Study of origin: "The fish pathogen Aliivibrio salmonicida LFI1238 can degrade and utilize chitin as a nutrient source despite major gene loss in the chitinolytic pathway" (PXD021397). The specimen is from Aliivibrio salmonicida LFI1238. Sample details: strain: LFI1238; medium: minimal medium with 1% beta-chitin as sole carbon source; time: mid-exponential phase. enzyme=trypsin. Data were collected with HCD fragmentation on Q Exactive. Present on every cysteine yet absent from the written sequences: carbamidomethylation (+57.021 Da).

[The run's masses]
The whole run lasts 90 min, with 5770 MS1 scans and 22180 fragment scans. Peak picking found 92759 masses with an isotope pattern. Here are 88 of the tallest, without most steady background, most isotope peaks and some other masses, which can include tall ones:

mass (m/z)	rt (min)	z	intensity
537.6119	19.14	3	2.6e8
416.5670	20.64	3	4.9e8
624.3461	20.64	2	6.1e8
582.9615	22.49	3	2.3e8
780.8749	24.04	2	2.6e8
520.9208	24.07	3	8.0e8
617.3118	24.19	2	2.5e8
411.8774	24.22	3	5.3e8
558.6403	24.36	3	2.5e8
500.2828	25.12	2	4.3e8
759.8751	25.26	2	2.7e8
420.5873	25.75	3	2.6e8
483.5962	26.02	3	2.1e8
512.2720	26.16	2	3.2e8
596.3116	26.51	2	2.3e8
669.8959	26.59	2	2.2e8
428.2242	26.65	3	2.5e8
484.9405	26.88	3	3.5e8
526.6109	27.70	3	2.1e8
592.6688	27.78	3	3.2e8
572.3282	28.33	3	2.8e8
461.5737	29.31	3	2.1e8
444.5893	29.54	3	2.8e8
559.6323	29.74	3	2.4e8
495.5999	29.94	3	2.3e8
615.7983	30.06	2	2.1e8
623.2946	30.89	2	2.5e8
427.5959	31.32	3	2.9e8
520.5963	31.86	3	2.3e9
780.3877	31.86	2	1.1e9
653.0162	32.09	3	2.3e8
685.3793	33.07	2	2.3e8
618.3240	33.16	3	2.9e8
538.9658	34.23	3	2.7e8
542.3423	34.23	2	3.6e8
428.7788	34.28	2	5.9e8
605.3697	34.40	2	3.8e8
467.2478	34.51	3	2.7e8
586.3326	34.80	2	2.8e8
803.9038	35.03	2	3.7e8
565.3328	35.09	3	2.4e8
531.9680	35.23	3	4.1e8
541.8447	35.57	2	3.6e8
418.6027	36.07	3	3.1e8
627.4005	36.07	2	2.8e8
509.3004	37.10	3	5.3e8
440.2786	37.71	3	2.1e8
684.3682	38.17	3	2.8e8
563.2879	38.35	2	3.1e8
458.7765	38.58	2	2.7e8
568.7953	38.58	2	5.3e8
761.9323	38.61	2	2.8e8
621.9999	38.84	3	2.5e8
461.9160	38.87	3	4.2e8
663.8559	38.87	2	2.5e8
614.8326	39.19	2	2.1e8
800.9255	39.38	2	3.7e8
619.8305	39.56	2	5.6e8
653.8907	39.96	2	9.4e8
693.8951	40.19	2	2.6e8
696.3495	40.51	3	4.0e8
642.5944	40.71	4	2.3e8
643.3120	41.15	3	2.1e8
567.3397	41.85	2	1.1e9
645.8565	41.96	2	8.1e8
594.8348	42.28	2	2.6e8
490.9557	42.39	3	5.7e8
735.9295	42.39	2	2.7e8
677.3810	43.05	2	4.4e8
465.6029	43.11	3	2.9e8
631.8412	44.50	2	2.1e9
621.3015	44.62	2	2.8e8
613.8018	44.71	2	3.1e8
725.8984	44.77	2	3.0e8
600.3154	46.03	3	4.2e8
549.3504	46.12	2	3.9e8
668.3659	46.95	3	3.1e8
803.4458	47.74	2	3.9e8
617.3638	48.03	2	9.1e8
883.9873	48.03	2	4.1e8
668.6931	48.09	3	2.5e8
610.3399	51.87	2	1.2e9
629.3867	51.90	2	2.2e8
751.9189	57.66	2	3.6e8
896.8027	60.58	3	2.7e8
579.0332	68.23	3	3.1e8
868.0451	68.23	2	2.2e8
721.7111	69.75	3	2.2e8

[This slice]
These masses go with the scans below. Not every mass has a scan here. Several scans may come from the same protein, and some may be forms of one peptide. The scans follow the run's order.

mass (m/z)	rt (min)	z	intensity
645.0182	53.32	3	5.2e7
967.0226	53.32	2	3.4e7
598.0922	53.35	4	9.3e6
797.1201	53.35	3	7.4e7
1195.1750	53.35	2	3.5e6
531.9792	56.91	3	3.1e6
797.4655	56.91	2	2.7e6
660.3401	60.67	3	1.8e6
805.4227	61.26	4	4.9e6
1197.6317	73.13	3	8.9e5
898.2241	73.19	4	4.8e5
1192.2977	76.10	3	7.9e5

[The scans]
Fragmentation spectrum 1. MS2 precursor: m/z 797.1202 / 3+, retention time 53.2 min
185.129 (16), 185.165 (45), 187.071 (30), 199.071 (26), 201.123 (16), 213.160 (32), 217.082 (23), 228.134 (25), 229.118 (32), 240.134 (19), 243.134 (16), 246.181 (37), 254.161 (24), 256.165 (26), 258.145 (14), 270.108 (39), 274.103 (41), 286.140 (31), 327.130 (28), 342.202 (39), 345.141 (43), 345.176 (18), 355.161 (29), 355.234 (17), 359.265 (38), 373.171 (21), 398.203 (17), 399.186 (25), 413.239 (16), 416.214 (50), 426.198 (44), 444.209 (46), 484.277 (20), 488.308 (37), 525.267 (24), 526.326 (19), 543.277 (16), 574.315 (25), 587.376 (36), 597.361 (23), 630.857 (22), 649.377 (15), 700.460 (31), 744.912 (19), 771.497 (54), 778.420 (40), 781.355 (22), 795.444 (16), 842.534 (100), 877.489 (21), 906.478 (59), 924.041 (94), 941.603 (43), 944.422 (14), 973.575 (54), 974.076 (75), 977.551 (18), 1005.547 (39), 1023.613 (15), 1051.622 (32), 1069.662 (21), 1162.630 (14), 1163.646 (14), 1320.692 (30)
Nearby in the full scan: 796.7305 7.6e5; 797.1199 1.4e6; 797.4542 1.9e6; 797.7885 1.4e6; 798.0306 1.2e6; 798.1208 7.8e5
Candidates, best first:
#1 ASEGVVPRPLNAEQVAALVELVK [0.99]
Explained peaks:
185.129 16 int(AL)
185.165 45 int(LV-CO)
187.071 30 int(EG)
199.071 26 int(SE-H2O)
201.123 16 int(VE-CO)
213.160 32 int(LV)
217.082 23 int(SE)
228.134 25 int(LN)
229.118 32 int(VE)
240.134 19 ?
243.134 16 int(EL)
246.181 37 y2
254.161 24 int(PR)
256.165 26 int(GVV)
258.145 14 ?
270.108 39 b3-H2O
274.103 41 int(SEG)
286.140 31 int(EGV)
327.130 28 b4-H2O
342.202 39 int(LVE)
345.141 43 b4
345.176 18 ?
355.161 29 ?
355.234 17 int(VAAL)
359.265 38 y3
373.171 21 int(SEGV)
398.203 17 ?
399.186 25 ?
413.239 16 int(ALVE)
416.214 50 a5
426.198 44 b5-H2O
444.209 46 b5
484.277 20 ?
488.308 37 y4
525.267 24 b6-H2O
526.326 19 y10-H2O 2+
543.277 16 b6
574.315 25 ?
587.376 36 y5
597.361 23 ?
630.857 22 ?
649.377 15 int(PRPLNA)
700.460 31 y6
744.912 19 ?
771.497 54 y7
778.420 40 b8-H2O
781.355 22 ?
795.444 16 ?
842.534 100 y8
877.489 21 ?
906.478 59 ?
924.041 94 y17 2+
941.603 43 y9
944.422 14 ?
973.575 54 y18 2+
974.076 75 y18 2+ isotope
977.551 18 ?
1005.547 39 ?
1023.613 15 ?
1051.622 32 y20 2+
1069.662 21 y10
1162.630 14 ?
1163.646 14 ?
1320.692 30 b13

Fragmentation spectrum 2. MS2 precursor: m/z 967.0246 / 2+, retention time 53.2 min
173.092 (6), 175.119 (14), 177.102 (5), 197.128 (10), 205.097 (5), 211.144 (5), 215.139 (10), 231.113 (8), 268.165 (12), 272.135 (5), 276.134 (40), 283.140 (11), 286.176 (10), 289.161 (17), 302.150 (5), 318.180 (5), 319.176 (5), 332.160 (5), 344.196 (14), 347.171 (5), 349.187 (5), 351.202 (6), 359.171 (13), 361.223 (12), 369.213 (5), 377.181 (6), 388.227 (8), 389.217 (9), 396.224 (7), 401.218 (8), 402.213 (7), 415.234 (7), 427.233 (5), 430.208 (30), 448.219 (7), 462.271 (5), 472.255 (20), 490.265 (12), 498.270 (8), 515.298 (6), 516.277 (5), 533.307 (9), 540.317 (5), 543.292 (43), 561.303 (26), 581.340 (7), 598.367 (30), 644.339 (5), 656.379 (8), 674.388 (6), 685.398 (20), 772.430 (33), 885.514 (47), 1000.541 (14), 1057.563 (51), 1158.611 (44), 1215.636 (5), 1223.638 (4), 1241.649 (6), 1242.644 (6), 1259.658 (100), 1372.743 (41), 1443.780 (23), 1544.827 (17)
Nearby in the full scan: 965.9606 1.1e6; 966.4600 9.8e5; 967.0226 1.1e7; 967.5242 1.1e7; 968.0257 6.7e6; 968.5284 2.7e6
Candidates, best first:
#1 AGFLTAITTGDISSPLVNR [0.99]
Explained peaks:
173.092 6 int(TA)
175.119 14 y1
177.102 5 int(GF-CO)
197.128 10 int(LT-H2O)
205.097 5 int(GF)
211.144 5 int(PL)
215.139 10 int(LT)
231.113 8 ?
268.165 12 int(LTA-H2O)
272.135 5 y2-NH3
276.134 40 b3
283.140 11 ?
286.176 10 int(LTA)
289.161 17 y2
302.150 5 ?
318.180 5 int(GFL)
319.176 5 ?
332.160 5 ?
344.196 14 ?
347.171 5 ?
349.187 5 ?
351.202 6 ?
359.171 13 ?
361.223 12 a4
369.213 5 ?
377.181 6 ?
388.227 8 y3
389.217 9 b4
396.224 7 ?
401.218 8 ?
402.213 7 ?
415.234 7 ?
427.233 5 ?
430.208 30 ?
448.219 7 ?
462.271 5 a5
472.255 20 b5-H2O
490.265 12 b5
498.270 8 ?
515.298 6 ?
516.277 5 ?
533.307 9 a6
540.317 5 ?
543.292 43 b6-H2O
561.303 26 b6
581.340 7 y5-NH3
598.367 30 y5
644.339 5 ?
656.379 8 b7-H2O
674.388 6 b7
685.398 20 y6
772.430 33 y7
885.514 47 y8
1000.541 14 y9
1057.563 51 y10
1158.611 44 y11
1215.636 5 ?
1223.638 4 ?
1241.649 6 y12-H2O
1242.644 6 y12-H2O isotope
1259.658 100 y12
1372.743 41 y13
1443.780 23 y14
1544.827 17 y15

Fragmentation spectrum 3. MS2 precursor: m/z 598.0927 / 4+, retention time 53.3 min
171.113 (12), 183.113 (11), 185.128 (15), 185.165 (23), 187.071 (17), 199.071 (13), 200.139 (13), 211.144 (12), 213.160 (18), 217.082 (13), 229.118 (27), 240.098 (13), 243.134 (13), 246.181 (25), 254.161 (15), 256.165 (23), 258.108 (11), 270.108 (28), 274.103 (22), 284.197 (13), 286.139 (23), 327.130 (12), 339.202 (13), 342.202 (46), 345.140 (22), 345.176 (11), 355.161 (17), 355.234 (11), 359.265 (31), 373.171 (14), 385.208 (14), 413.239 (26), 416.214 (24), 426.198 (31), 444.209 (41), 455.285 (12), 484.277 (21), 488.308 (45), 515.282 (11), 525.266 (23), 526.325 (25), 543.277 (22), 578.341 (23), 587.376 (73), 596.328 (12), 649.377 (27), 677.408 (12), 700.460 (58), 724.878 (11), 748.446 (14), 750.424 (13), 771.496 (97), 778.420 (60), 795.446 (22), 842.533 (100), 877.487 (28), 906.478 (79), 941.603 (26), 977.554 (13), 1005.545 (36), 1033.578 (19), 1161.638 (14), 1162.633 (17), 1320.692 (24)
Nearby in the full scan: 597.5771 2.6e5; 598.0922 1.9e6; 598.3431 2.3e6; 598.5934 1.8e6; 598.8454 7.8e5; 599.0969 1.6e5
The same neutral mass as scan 1, at another charge and at about the same time. Recurring here: scan 1's y2, y3, y4, y5, y6, y7, y8 and y9.
Candidates, best first:
#1 ASEGVVPRPLNAEQVAALVELVK [0.99]
Explained peaks:
171.113 12 int(VA)
183.113 11 ?
185.128 15 int(AL)
185.165 23 int(LV-CO)
187.071 17 int(EG)
199.071 13 int(SE-H2O)
200.139 13 ?
211.144 12 int(PL)
213.160 18 int(LV)
217.082 13 int(SE)
229.118 27 int(VE)
240.098 13 int(EQ-H2O)
243.134 13 int(EL)
246.181 25 y2
254.161 15 int(PR)
256.165 23 int(GVV)
258.108 11 int(EQ)
270.108 28 b3-H2O
274.103 22 int(SEG)
284.197 13 int(ALV)
286.139 23 int(EGV)
327.130 12 b4-H2O
339.202 13 ?
342.202 46 int(LVE)
345.140 22 b4
345.176 11 ?
355.161 17 ?
355.234 11 int(VAAL)
359.265 31 y3
373.171 14 int(SEGV)
385.208 14 int(EGVV)
413.239 26 int(ALVE)
416.214 24 a5
426.198 31 b5-H2O
444.209 41 b5
455.285 12 int(LVEL)
484.277 21 ?
488.308 45 y4
515.282 11 a6
525.266 23 b6-H2O
526.325 25 y10-H2O 2+
543.277 22 b6
578.341 23 int(PRPLN)
587.376 73 y5
596.328 12 b12 2+
649.377 27 int(PRPLNA)
677.408 12 ?
700.460 58 y6
724.878 11 b14 2+
748.446 14 ?
750.424 13 ?
771.496 97 y7
778.420 60 b8-H2O
795.446 22 ?
842.533 100 y8
877.487 28 ?
906.478 79 ?
941.603 26 y9
977.554 13 ?
1005.545 36 ?
1033.578 19 ?
1161.638 14 ?
1162.633 17 ?
1320.692 24 b13

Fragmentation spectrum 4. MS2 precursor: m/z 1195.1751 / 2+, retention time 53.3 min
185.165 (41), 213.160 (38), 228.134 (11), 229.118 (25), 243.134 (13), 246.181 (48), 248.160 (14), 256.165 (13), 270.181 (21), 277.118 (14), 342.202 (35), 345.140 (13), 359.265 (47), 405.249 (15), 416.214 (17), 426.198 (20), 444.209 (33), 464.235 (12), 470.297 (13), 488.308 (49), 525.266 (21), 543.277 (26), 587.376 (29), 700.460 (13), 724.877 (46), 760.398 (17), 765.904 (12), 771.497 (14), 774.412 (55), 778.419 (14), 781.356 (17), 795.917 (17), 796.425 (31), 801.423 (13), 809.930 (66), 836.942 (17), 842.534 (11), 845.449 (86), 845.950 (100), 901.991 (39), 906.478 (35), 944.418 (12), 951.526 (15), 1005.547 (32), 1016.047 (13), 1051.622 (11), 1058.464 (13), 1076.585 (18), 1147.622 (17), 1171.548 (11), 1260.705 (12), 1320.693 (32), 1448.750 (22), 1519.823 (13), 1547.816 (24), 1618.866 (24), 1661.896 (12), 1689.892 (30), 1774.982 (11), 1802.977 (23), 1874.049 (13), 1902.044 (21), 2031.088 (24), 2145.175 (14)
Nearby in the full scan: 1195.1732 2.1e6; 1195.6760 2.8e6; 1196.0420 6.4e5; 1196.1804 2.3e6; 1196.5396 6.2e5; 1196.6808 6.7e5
The same neutral mass as scan 1, in a different charge state and at about the same time. The peaks in common include that scan's y2, y3, y4, y5, y6, y7, y8 and y20 2+.
Candidates, best first:
#1 ASEGVVPRPLNAEQVAALVELVK [0.99]
Explained peaks:
185.165 41 ?
213.160 38 ?
228.134 11 int(LN)
229.118 25 int(VE)
243.134 13 int(EL)
246.181 48 y2
248.160 14 ?
256.165 13 int(GVV)
270.181 21 ?
277.118 14 ?
342.202 35 int(LVE)
345.140 13 b4
359.265 47 y3
405.249 15 ?
416.214 17 a5
426.198 20 b5-H2O
444.209 33 b5
464.235 12 ?
470.297 13 y4-H2O
488.308 49 y4
525.266 21 b6-H2O
543.277 26 b6
587.376 29 y5
700.460 13 y6
724.877 46 b14 2+
760.398 17 ?
765.904 12 b15-NH3 2+
771.497 14 y7
774.412 55 b15 2+
778.419 14 b8-H2O
781.356 17 ?
795.917 17 ?
796.425 31 b8
801.423 13 b16-NH3 2+
809.930 66 b16 2+
836.942 17 b17-NH3 2+
842.534 11 y8
845.449 86 b17 2+
845.950 100 b17 2+ isotope
901.991 39 b18 2+
906.478 35 ?
944.418 12 ?
951.526 15 b19 2+
1005.547 32 ?
1016.047 13 b20 2+
1051.622 11 y20 2+
1058.464 13 ?
1076.585 18 ?
1147.622 17 ?
1171.548 11 ?
1260.705 12 ?
1320.693 32 b13
1448.750 22 b14
1519.823 13 a15
1547.816 24 b15
1618.866 24 b16
1661.896 12 a17
1689.892 30 b17
1774.982 11 a18
1802.977 23 b18
1874.049 13 a19
1902.044 21 b19
2031.088 24 b20
2145.175 14 ?
Likely interfering peptide: IVGYFETDFM[+15.9949]LNYTTDSETK (2+), giving b2 = 213.160 | y2 = 248.160 | b3 = 270.181 | y4 = 464.235 | y7 = 781.356 | y8 = 944.418 | y9 = 1058.464 | y10 = 1171.548

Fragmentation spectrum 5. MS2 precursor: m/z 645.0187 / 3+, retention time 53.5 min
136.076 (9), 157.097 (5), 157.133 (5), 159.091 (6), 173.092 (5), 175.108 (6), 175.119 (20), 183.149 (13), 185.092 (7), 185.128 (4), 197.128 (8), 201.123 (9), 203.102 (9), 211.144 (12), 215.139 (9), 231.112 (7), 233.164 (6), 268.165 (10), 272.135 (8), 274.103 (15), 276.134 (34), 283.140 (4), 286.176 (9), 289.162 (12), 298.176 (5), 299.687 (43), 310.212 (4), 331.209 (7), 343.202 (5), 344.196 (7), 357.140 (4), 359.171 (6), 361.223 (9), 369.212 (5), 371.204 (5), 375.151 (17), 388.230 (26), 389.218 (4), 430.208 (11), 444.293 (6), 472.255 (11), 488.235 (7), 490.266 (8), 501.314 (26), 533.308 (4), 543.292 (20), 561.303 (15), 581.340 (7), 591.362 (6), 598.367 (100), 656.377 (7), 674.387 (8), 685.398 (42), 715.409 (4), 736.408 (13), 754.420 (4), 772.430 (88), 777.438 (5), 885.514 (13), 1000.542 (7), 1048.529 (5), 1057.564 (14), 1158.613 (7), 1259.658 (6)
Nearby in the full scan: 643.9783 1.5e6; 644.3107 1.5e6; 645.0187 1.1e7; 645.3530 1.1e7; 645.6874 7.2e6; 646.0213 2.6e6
The same neutral mass as scan 2, in a different charge state and at about the same time. The peaks in common include scan 2's y5, y6, y7, y8, y9, y10, y11 and y12.
Candidates, best first:
#1 AGFLTAITTGDISSPLVNR [0.99]
Explained peaks:
136.076 9 ?
157.097 5 int(SP-CO)
157.133 5 int(AI-CO)
159.091 6 ?
173.092 5 int(TA)
175.108 6 int(TT-CO)
175.119 20 y1
183.149 13 int(PL-CO)
185.092 7 int(SP)
185.128 4 int(AI)
197.128 8 int(LT-H2O)
201.123 9 int(IS)
203.102 9 int(TT)
211.144 12 int(PL)
215.139 9 int(LT)
231.112 7 ?
233.164 6 ?
268.165 10 int(LTA-H2O)
272.135 8 y2-NH3
274.103 15 int(TGD)
276.134 34 b3
283.140 4 ?
286.176 9 int(LTA)
289.162 12 y2
298.176 5 int(SPL)
299.687 43 y5 2+
310.212 4 int(PLV)
331.209 7 ?
343.202 5 y6 2+
344.196 7 ?
357.140 4 ?
359.171 6 ?
361.223 9 a4
369.212 5 ?
371.204 5 b4-H2O
375.151 17 int(TTGD)
388.230 26 y3
389.218 4 b4
430.208 11 ?
444.293 6 ?
472.255 11 b5-H2O
488.235 7 ?
490.266 8 b5
501.314 26 y4
533.308 4 a6
543.292 20 b6-H2O
561.303 15 b6
581.340 7 y5-NH3
591.362 6 ?
598.367 100 y5
656.377 7 b7-H2O
674.387 8 b7
685.398 42 y6
715.409 4 ?
736.408 13 ?
754.420 4 y7-H2O
772.430 88 y7
777.438 5 ?
885.514 13 y8
1000.542 7 y9
1048.529 5 b11
1057.564 14 y10
1158.613 7 y11
1259.658 6 y12

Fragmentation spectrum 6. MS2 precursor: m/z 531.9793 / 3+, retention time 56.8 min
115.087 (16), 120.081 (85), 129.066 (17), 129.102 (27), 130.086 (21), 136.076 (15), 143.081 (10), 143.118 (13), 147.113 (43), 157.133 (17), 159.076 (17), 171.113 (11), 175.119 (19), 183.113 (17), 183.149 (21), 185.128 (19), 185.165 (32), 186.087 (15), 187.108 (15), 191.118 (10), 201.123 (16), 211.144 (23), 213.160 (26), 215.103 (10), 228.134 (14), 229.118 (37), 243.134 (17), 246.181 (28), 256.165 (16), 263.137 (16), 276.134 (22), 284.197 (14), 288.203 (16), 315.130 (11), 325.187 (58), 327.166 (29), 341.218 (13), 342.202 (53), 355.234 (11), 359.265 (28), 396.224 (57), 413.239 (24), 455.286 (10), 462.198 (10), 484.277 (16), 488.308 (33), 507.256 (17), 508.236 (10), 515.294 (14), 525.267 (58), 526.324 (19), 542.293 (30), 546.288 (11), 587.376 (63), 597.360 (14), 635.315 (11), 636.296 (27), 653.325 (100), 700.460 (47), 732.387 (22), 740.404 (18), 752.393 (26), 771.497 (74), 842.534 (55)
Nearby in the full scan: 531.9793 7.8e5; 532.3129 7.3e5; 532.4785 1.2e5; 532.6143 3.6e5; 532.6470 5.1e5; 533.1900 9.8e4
Relative to scan 4, the neutral mass is about 795.42 Da lighter. The peaks in common include scan 4's y2, y3, y4, y5, y6, y7 and y8. Moved by the same mass: that scan's b13 to 525.267 (b5 here), b14 to 653.325 (b6 here), b15 to 752.393 (b7 here).
Candidates, best first:
#1 PLNAEQVAALVELVK [0.99]
Explained peaks:
115.087 16 int(AA-CO)
120.081 85 ?
129.066 17 ?
129.102 27 y1-H2O
130.086 21 y1-NH3
136.076 15 ?
143.081 10 int(AA)
143.118 13 int(VA-CO)
147.113 43 y1
157.133 17 int(AL-CO)
159.076 17 ?
171.113 11 int(VA)
175.119 19 ?
183.113 17 ?
183.149 21 a2
185.128 19 int(AL)
185.165 32 int(LV-CO)
186.087 15 int(NA)
187.108 15 ?
191.118 10 ?
201.123 16 int(VE-CO)
211.144 23 b2
213.160 26 int(LV)
215.103 10 ?
228.134 14 int(LN)
229.118 37 int(VE)
243.134 17 int(EL)
246.181 28 y2
256.165 16 int(AAL)
263.137 16 ?
276.134 22 ?
284.197 14 int(ALV)
288.203 16 ?
315.130 11 int(NAE)
325.187 58 b3
327.166 29 ?
341.218 13 ?
342.202 53 int(LVE)
355.234 11 int(VAAL)
359.265 28 y3
396.224 57 b4
413.239 24 int(ALVE)
455.286 10 int(LVEL)
462.198 10 ?
484.277 16 ?
488.308 33 y4
507.256 17 b5-H2O
508.236 10 b5-NH3
515.294 14 ?
525.267 58 b5
526.324 19 y10-H2O 2+
542.293 30 ?
546.288 11 ?
587.376 63 y5
597.360 14 ?
635.315 11 b6-H2O
636.296 27 b6-NH3
653.325 100 b6
700.460 47 y6
732.387 22 ?
740.404 18 ?
752.393 26 b7
771.497 74 y7
842.534 55 y8

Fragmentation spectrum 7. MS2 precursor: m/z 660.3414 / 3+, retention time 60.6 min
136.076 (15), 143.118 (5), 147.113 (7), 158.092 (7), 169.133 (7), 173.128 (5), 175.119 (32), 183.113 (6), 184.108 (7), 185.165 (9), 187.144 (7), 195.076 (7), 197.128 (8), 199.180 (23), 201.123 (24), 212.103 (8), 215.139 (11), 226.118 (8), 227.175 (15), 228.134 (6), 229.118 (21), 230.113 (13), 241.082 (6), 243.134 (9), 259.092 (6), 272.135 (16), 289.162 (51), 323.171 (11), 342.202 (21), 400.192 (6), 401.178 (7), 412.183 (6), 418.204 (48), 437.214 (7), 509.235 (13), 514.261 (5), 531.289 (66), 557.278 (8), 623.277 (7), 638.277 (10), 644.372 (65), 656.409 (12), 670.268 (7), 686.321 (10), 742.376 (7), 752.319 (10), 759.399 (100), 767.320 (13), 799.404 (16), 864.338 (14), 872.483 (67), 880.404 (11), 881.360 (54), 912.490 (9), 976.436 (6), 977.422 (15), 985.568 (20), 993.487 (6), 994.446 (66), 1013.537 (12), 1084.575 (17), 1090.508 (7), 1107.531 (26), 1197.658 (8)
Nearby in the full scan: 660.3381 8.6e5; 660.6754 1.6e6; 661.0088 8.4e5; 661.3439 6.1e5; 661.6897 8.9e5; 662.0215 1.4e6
Candidates, best first:
#1 NPPQGEEELLLDLLENR [0.99]
Explained peaks:
136.076 15 ?
143.118 5 ?
147.113 7 ?
158.092 7 y1-NH3
169.133 7 ?
173.128 5 ?
175.119 32 y1
183.113 6 ?
184.108 7 a2
185.165 9 ?
187.144 7 ?
195.076 7 b2-NH3
197.128 8 ?
199.180 23 int(LL-CO)
201.123 24 int(LD-CO)
212.103 8 b2
215.139 11 int(EL-CO)
226.118 8 int(PQ)
227.175 15 int(LL)
228.134 6 ?
229.118 21 int(LD)
230.113 13 ?
241.082 6 int(EE-H2O)
243.134 9 int(EL)
259.092 6 int(EE)
272.135 16 y2-NH3
289.162 51 y2
323.171 11 int(PPQ)
342.202 21 int(LLD)
400.192 6 y3-H2O
401.178 7 y3-NH3
412.183 6 int(PQGE)
418.204 48 y3
437.214 7 b4
509.235 13 int(PPQGE)
514.261 5 y4-NH3
531.289 66 y4
557.278 8 ?
623.277 7 b6
638.277 10 int(PPQGEE)
644.372 65 y5
656.409 12 ?
670.268 7 int(PQGEEE)
686.321 10 ?
742.376 7 y6-NH3
752.319 10 b7
759.399 100 y6
767.320 13 ?
799.404 16 ?
864.338 14 b8-NH3
872.483 67 y7
880.404 11 ?
881.360 54 b8
912.490 9 ?
976.436 6 b9-H2O
977.422 15 b9-NH3
985.568 20 y8
993.487 6 ?
994.446 66 b9
1013.537 12 ?
1084.575 17 ?
1090.508 7 b10-NH3
1107.531 26 b10
1197.658 8 ?

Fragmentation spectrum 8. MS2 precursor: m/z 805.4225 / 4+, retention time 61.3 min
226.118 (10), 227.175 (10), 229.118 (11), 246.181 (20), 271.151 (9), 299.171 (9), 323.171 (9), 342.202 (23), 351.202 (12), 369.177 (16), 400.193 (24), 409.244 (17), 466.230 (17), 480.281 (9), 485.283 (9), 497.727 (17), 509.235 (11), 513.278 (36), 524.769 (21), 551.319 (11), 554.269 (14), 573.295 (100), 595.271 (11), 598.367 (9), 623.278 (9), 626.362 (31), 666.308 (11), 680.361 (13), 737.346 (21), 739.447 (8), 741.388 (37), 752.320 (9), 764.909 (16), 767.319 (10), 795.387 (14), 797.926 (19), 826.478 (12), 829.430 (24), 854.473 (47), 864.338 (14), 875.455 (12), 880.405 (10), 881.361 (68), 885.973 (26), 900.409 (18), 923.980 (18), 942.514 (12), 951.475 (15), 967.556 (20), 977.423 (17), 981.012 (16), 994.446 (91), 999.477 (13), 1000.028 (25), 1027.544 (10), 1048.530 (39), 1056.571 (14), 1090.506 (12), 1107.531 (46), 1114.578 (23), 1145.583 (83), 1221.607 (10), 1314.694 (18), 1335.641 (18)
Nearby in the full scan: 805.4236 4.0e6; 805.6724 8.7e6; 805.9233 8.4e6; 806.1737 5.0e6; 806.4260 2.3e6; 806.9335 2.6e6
Relative to scan 7, the neutral mass is about 1239.66 Da heavier. Shared peaks include that scan's b6, b7, b8, b9 and b10.
Candidates, best first:
#1 NPPQGEEELLLDLLENRIPPGVDEAAYVK [0.98]
Explained peaks:
226.118 10 int(PQ)
227.175 10 int(LL)
229.118 11 int(LD)
246.181 20 y2
271.151 9 int(NR)
299.171 9 ?
323.171 9 int(PPQ)
342.202 23 int(LLD)
351.202 12 int(PPGV)
369.177 16 int(PGVD)
400.193 24 int(ENR)
409.244 17 y3
466.230 17 int(PPGVD)
480.281 9 y4
485.283 9 ?
497.727 17 ?
509.235 11 int(PPQGE)
513.278 36 int(LENR)
524.769 21 y10 2+
551.319 11 y5
554.269 14 ?
573.295 100 y11 2+
595.271 11 int(PPGVDE)
598.367 9 ?
623.278 9 b6
626.362 31 ?
666.308 11 ?
680.361 13 y6
737.346 21 ?
739.447 8 ?
741.388 37 ?
752.320 9 b7
764.909 16 y14 2+
767.319 10 ?
795.387 14 y7
797.926 19 ?
826.478 12 ?
829.430 24 y15 2+
854.473 47 ?
864.338 14 b8-NH3
875.455 12 ?
880.405 10 ?
881.361 68 b8
885.973 26 y16 2+
900.409 18 ?
923.980 18 ?
942.514 12 y17 2+
951.475 15 y9
967.556 20 ?
977.423 17 b9-NH3
981.012 16 ?
994.446 91 b9
999.477 13 ?
1000.028 25 y18 2+
1027.544 10 ?
1048.530 39 y10
1056.571 14 y19 2+
1090.506 12 b10-NH3
1107.531 46 b10
1114.578 23 ?
1145.583 83 y11
1221.607 10 ?
1314.694 18 ?
1335.641 18 b12

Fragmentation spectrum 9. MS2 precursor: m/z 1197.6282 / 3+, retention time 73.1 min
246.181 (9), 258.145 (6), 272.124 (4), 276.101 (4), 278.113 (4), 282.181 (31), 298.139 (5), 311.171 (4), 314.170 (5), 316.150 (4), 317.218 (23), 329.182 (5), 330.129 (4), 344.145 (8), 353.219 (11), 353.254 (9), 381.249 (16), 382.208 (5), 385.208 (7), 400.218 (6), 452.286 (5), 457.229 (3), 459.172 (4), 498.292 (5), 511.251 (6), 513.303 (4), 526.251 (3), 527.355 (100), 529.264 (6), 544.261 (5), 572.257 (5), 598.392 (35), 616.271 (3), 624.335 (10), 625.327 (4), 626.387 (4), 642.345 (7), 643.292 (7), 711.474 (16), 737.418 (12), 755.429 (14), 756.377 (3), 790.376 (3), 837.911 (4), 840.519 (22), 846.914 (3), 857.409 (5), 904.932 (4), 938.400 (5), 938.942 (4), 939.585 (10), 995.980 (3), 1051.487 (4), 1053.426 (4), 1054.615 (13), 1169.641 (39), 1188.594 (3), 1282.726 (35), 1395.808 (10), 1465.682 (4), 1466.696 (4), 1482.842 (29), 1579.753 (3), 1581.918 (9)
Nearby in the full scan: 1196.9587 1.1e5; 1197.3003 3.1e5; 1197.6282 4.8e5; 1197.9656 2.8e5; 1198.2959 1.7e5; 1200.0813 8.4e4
Candidates, best first:
#1 EKAAELLGTM[+15.9949]QGGYNIDSLVSLLDDVELAPIAVK with an M+2 precursor [0.98]
Explained peaks:
246.181 9 y2
258.145 6 b2
272.124 4 int(AAE)
276.101 4 int(M[+15.9949]Q)
278.113 4 int(YN)
282.181 31 int(LAP)
298.139 5 int(IDS-H2O)
311.171 4 b3-H2O
314.170 5 int(AEL)
316.150 4 int(IDS)
317.218 23 y3
329.182 5 b3
330.129 4 int(DDV)
344.145 8 int(LDD)
353.219 11 int(APIA)
353.254 9 ?
381.249 16 int(PIAV)
382.208 5 b4-H2O
385.208 7 int(AAEL)
400.218 6 b4
452.286 5 ?
457.229 3 int(LLDD)
459.172 4 int(DDVE)
498.292 5 ?
511.251 6 b5-H2O
513.303 4 ?
526.251 3 ?
527.355 100 y5
529.264 6 b5
544.261 5 ?
572.257 5 ?
598.392 35 y6
616.271 3 ?
624.335 10 b6-H2O
625.327 4 ?
626.387 4 ?
642.345 7 b6
643.292 7 ?
711.474 16 y7
737.418 12 b7-H2O
755.429 14 b7
756.377 3 ?
790.376 3 b15 2+
837.911 4 b16-H2O 2+
840.519 22 y8
846.914 3 b16 2+
857.409 5 ?
904.932 4 ?
938.400 5 ?
938.942 4 b18-H2O 2+
939.585 10 y9
995.980 3 b19-NH3 2+
1051.487 4 ?
1053.426 4 ?
1054.615 13 y10
1169.641 39 y11
1188.594 3 b11
1282.726 35 y12
1395.808 10 y13
1465.682 4 ?
1466.696 4 ?
1482.842 29 y14
1579.753 3 b15
1581.918 9 y15

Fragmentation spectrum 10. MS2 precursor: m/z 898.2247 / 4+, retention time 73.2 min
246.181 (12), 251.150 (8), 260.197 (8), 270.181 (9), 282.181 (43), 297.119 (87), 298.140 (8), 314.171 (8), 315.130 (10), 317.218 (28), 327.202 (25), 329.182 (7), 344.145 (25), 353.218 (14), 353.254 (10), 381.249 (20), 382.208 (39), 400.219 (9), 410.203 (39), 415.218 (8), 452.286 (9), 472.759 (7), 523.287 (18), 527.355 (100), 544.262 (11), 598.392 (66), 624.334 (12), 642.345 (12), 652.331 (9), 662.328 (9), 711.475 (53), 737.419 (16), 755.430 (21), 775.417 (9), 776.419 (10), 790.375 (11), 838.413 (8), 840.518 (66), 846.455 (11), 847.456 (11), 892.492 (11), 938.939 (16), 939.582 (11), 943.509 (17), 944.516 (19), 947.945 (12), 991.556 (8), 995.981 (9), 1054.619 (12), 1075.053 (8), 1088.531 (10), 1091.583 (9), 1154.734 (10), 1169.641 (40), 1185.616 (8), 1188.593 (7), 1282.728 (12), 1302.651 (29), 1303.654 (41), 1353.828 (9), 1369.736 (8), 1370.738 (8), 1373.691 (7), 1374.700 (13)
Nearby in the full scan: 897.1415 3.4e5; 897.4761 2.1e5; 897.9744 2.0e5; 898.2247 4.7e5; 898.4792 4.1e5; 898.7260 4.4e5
Candidates, best first:
#1 EKAAELLGTM[+15.9949]QGGYNIDSLVSLLDDVELAPIAVK with an M+1 precursor [0.99]
Explained peaks:
246.181 12 y2
251.150 8 ?
260.197 8 ?
270.181 9 ?
282.181 43 int(LAP)
297.119 87 ?
298.140 8 ?
314.171 8 int(AEL)
315.130 10 ?
317.218 28 y3
327.202 25 ?
329.182 7 b3
344.145 25 int(LDD)
353.218 14 int(APIA)
353.254 10 ?
381.249 20 int(PIAV)
382.208 39 b4-H2O
400.219 9 b4
410.203 39 ?
415.218 8 int(DSLV)
452.286 9 ?
472.759 7 ?
523.287 18 ?
527.355 100 y5
544.262 11 ?
598.392 66 y6
624.334 12 b6-H2O
642.345 12 b6
652.331 9 ?
662.328 9 ?
711.475 53 y7
737.419 16 b7-H2O
755.430 21 b7
775.417 9 ?
776.419 10 ?
790.375 11 b15 2+
838.413 8 ?
840.518 66 y8
846.455 11 ?
847.456 11 ?
892.492 11 ?
938.939 16 b18-H2O 2+
939.582 11 y9
943.509 17 ?
944.516 19 ?
947.945 12 b18 2+
991.556 8 ?
995.981 9 b19-NH3 2+
1054.619 12 y10
1075.053 8 ?
1088.531 10 b21-H2O 2+
1091.583 9 ?
1154.734 10 ?
1169.641 40 y11
1185.616 8 ?
1188.593 7 b11
1282.728 12 y12
1302.651 29 ?
1303.654 41 ?
1353.828 9 ?
1369.736 8 ?
1370.738 8 ?
1373.691 7 ?
1374.700 13 ?

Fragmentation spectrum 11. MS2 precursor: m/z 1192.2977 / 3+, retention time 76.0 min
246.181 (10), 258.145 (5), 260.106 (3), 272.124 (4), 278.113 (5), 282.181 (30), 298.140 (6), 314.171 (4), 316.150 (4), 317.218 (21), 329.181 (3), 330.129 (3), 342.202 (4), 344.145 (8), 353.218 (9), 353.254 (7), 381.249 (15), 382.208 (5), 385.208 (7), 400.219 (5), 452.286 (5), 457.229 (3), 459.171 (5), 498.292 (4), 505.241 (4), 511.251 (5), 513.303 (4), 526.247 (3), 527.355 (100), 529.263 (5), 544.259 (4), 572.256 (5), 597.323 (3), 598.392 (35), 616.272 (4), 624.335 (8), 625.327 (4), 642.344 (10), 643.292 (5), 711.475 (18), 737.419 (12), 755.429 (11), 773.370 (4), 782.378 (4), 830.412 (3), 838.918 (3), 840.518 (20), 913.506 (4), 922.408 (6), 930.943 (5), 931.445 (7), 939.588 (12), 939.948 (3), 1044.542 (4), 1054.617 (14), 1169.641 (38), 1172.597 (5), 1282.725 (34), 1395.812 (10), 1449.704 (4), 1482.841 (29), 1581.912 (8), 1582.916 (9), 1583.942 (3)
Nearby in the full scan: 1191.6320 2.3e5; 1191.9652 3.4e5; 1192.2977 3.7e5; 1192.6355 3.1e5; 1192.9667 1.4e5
Candidates, best first:
#1 EKAAELLGTMQGGYNIDSLVSLLDDVELAPIAVK with an M+2 precursor [0.99]
Explained peaks:
246.181 10 y2
258.145 5 b2
260.106 3 int(MQ)
272.124 4 int(AAE)
278.113 5 int(YN)
282.181 30 int(LAP)
298.140 6 int(IDS-H2O)
314.171 4 int(AEL)
316.150 4 int(IDS)
317.218 21 y3
329.181 3 b3
330.129 3 int(DDV)
342.202 4 int(LLD)
344.145 8 int(LDD)
353.218 9 int(APIA)
353.254 7 ?
381.249 15 int(PIAV)
382.208 5 b4-H2O
385.208 7 int(AAEL)
400.219 5 b4
452.286 5 ?
457.229 3 int(LLDD)
459.171 5 int(DDVE)
498.292 4 ?
505.241 4 ?
511.251 5 b5-H2O
513.303 4 ?
526.247 3 ?
527.355 100 y5
529.263 5 b5
544.259 4 ?
572.256 5 ?
597.323 3 ?
598.392 35 y6
616.272 4 ?
624.335 8 b6-H2O
625.327 4 ?
642.344 10 b6
643.292 5 ?
711.475 18 y7
737.419 12 b7-H2O
755.429 11 b7
773.370 4 b15-H2O 2+
782.378 4 b15 2+
830.412 3 b16-NH3 2+
838.918 3 b16 2+
840.518 20 y8
913.506 4 b9
922.408 6 ?
930.943 5 b18-H2O 2+
931.445 7 b18-H2O 2+ isotope
939.588 12 y9
939.948 3 b18 2+
1044.542 4 b10
1054.617 14 y10
1169.641 38 y11
1172.597 5 b11
1282.725 34 y12
1395.812 10 y13
1449.704 4 b14
1482.841 29 y14
1581.912 8 y15
1582.916 9 y15 isotope
1583.942 3 ?

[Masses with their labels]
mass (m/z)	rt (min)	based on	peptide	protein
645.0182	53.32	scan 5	AGFLTAITTGDISSPLVNR	acnB
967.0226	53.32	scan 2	AGFLTAITTGDISSPLVNR	acnB
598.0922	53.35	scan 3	ASEGVVPRPLNAEQVAALVELVK	acnB
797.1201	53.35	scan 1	ASEGVVPRPLNAEQVAALVELVK	acnB
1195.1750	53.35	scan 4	ASEGVVPRPLNAEQVAALVELVK	acnB
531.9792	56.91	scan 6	PLNAEQVAALVELVK	acnB
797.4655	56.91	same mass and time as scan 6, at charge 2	PLNAEQVAALVELVK	acnB
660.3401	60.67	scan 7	NPPQGEEELLLDLLENR	acnB
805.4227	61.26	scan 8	NPPQGEEELLLDLLENRIPPGVDEAAYVK	acnB
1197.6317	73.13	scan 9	EKAAELLGTM[+15.9949]QGGYNIDSLVSLLDDVELAPIAVK with an M+2 precursor	acnB
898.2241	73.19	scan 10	EKAAELLGTM[+15.9949]QGGYNIDSLVSLLDDVELAPIAVK with an M+1 precursor	acnB
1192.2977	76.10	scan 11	EKAAELLGTMQGGYNIDSLVSLLDDVELAPIAVK with an M+2 precursor	acnB

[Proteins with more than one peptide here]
- Scans 1, 2, 3, 4, 5, 6, 7, 8, 9, 10 and 11: 6 peptides of Aconitate hydratase B (acnB, B6EL27). These scans cover residues 13-117 of its 862 residues.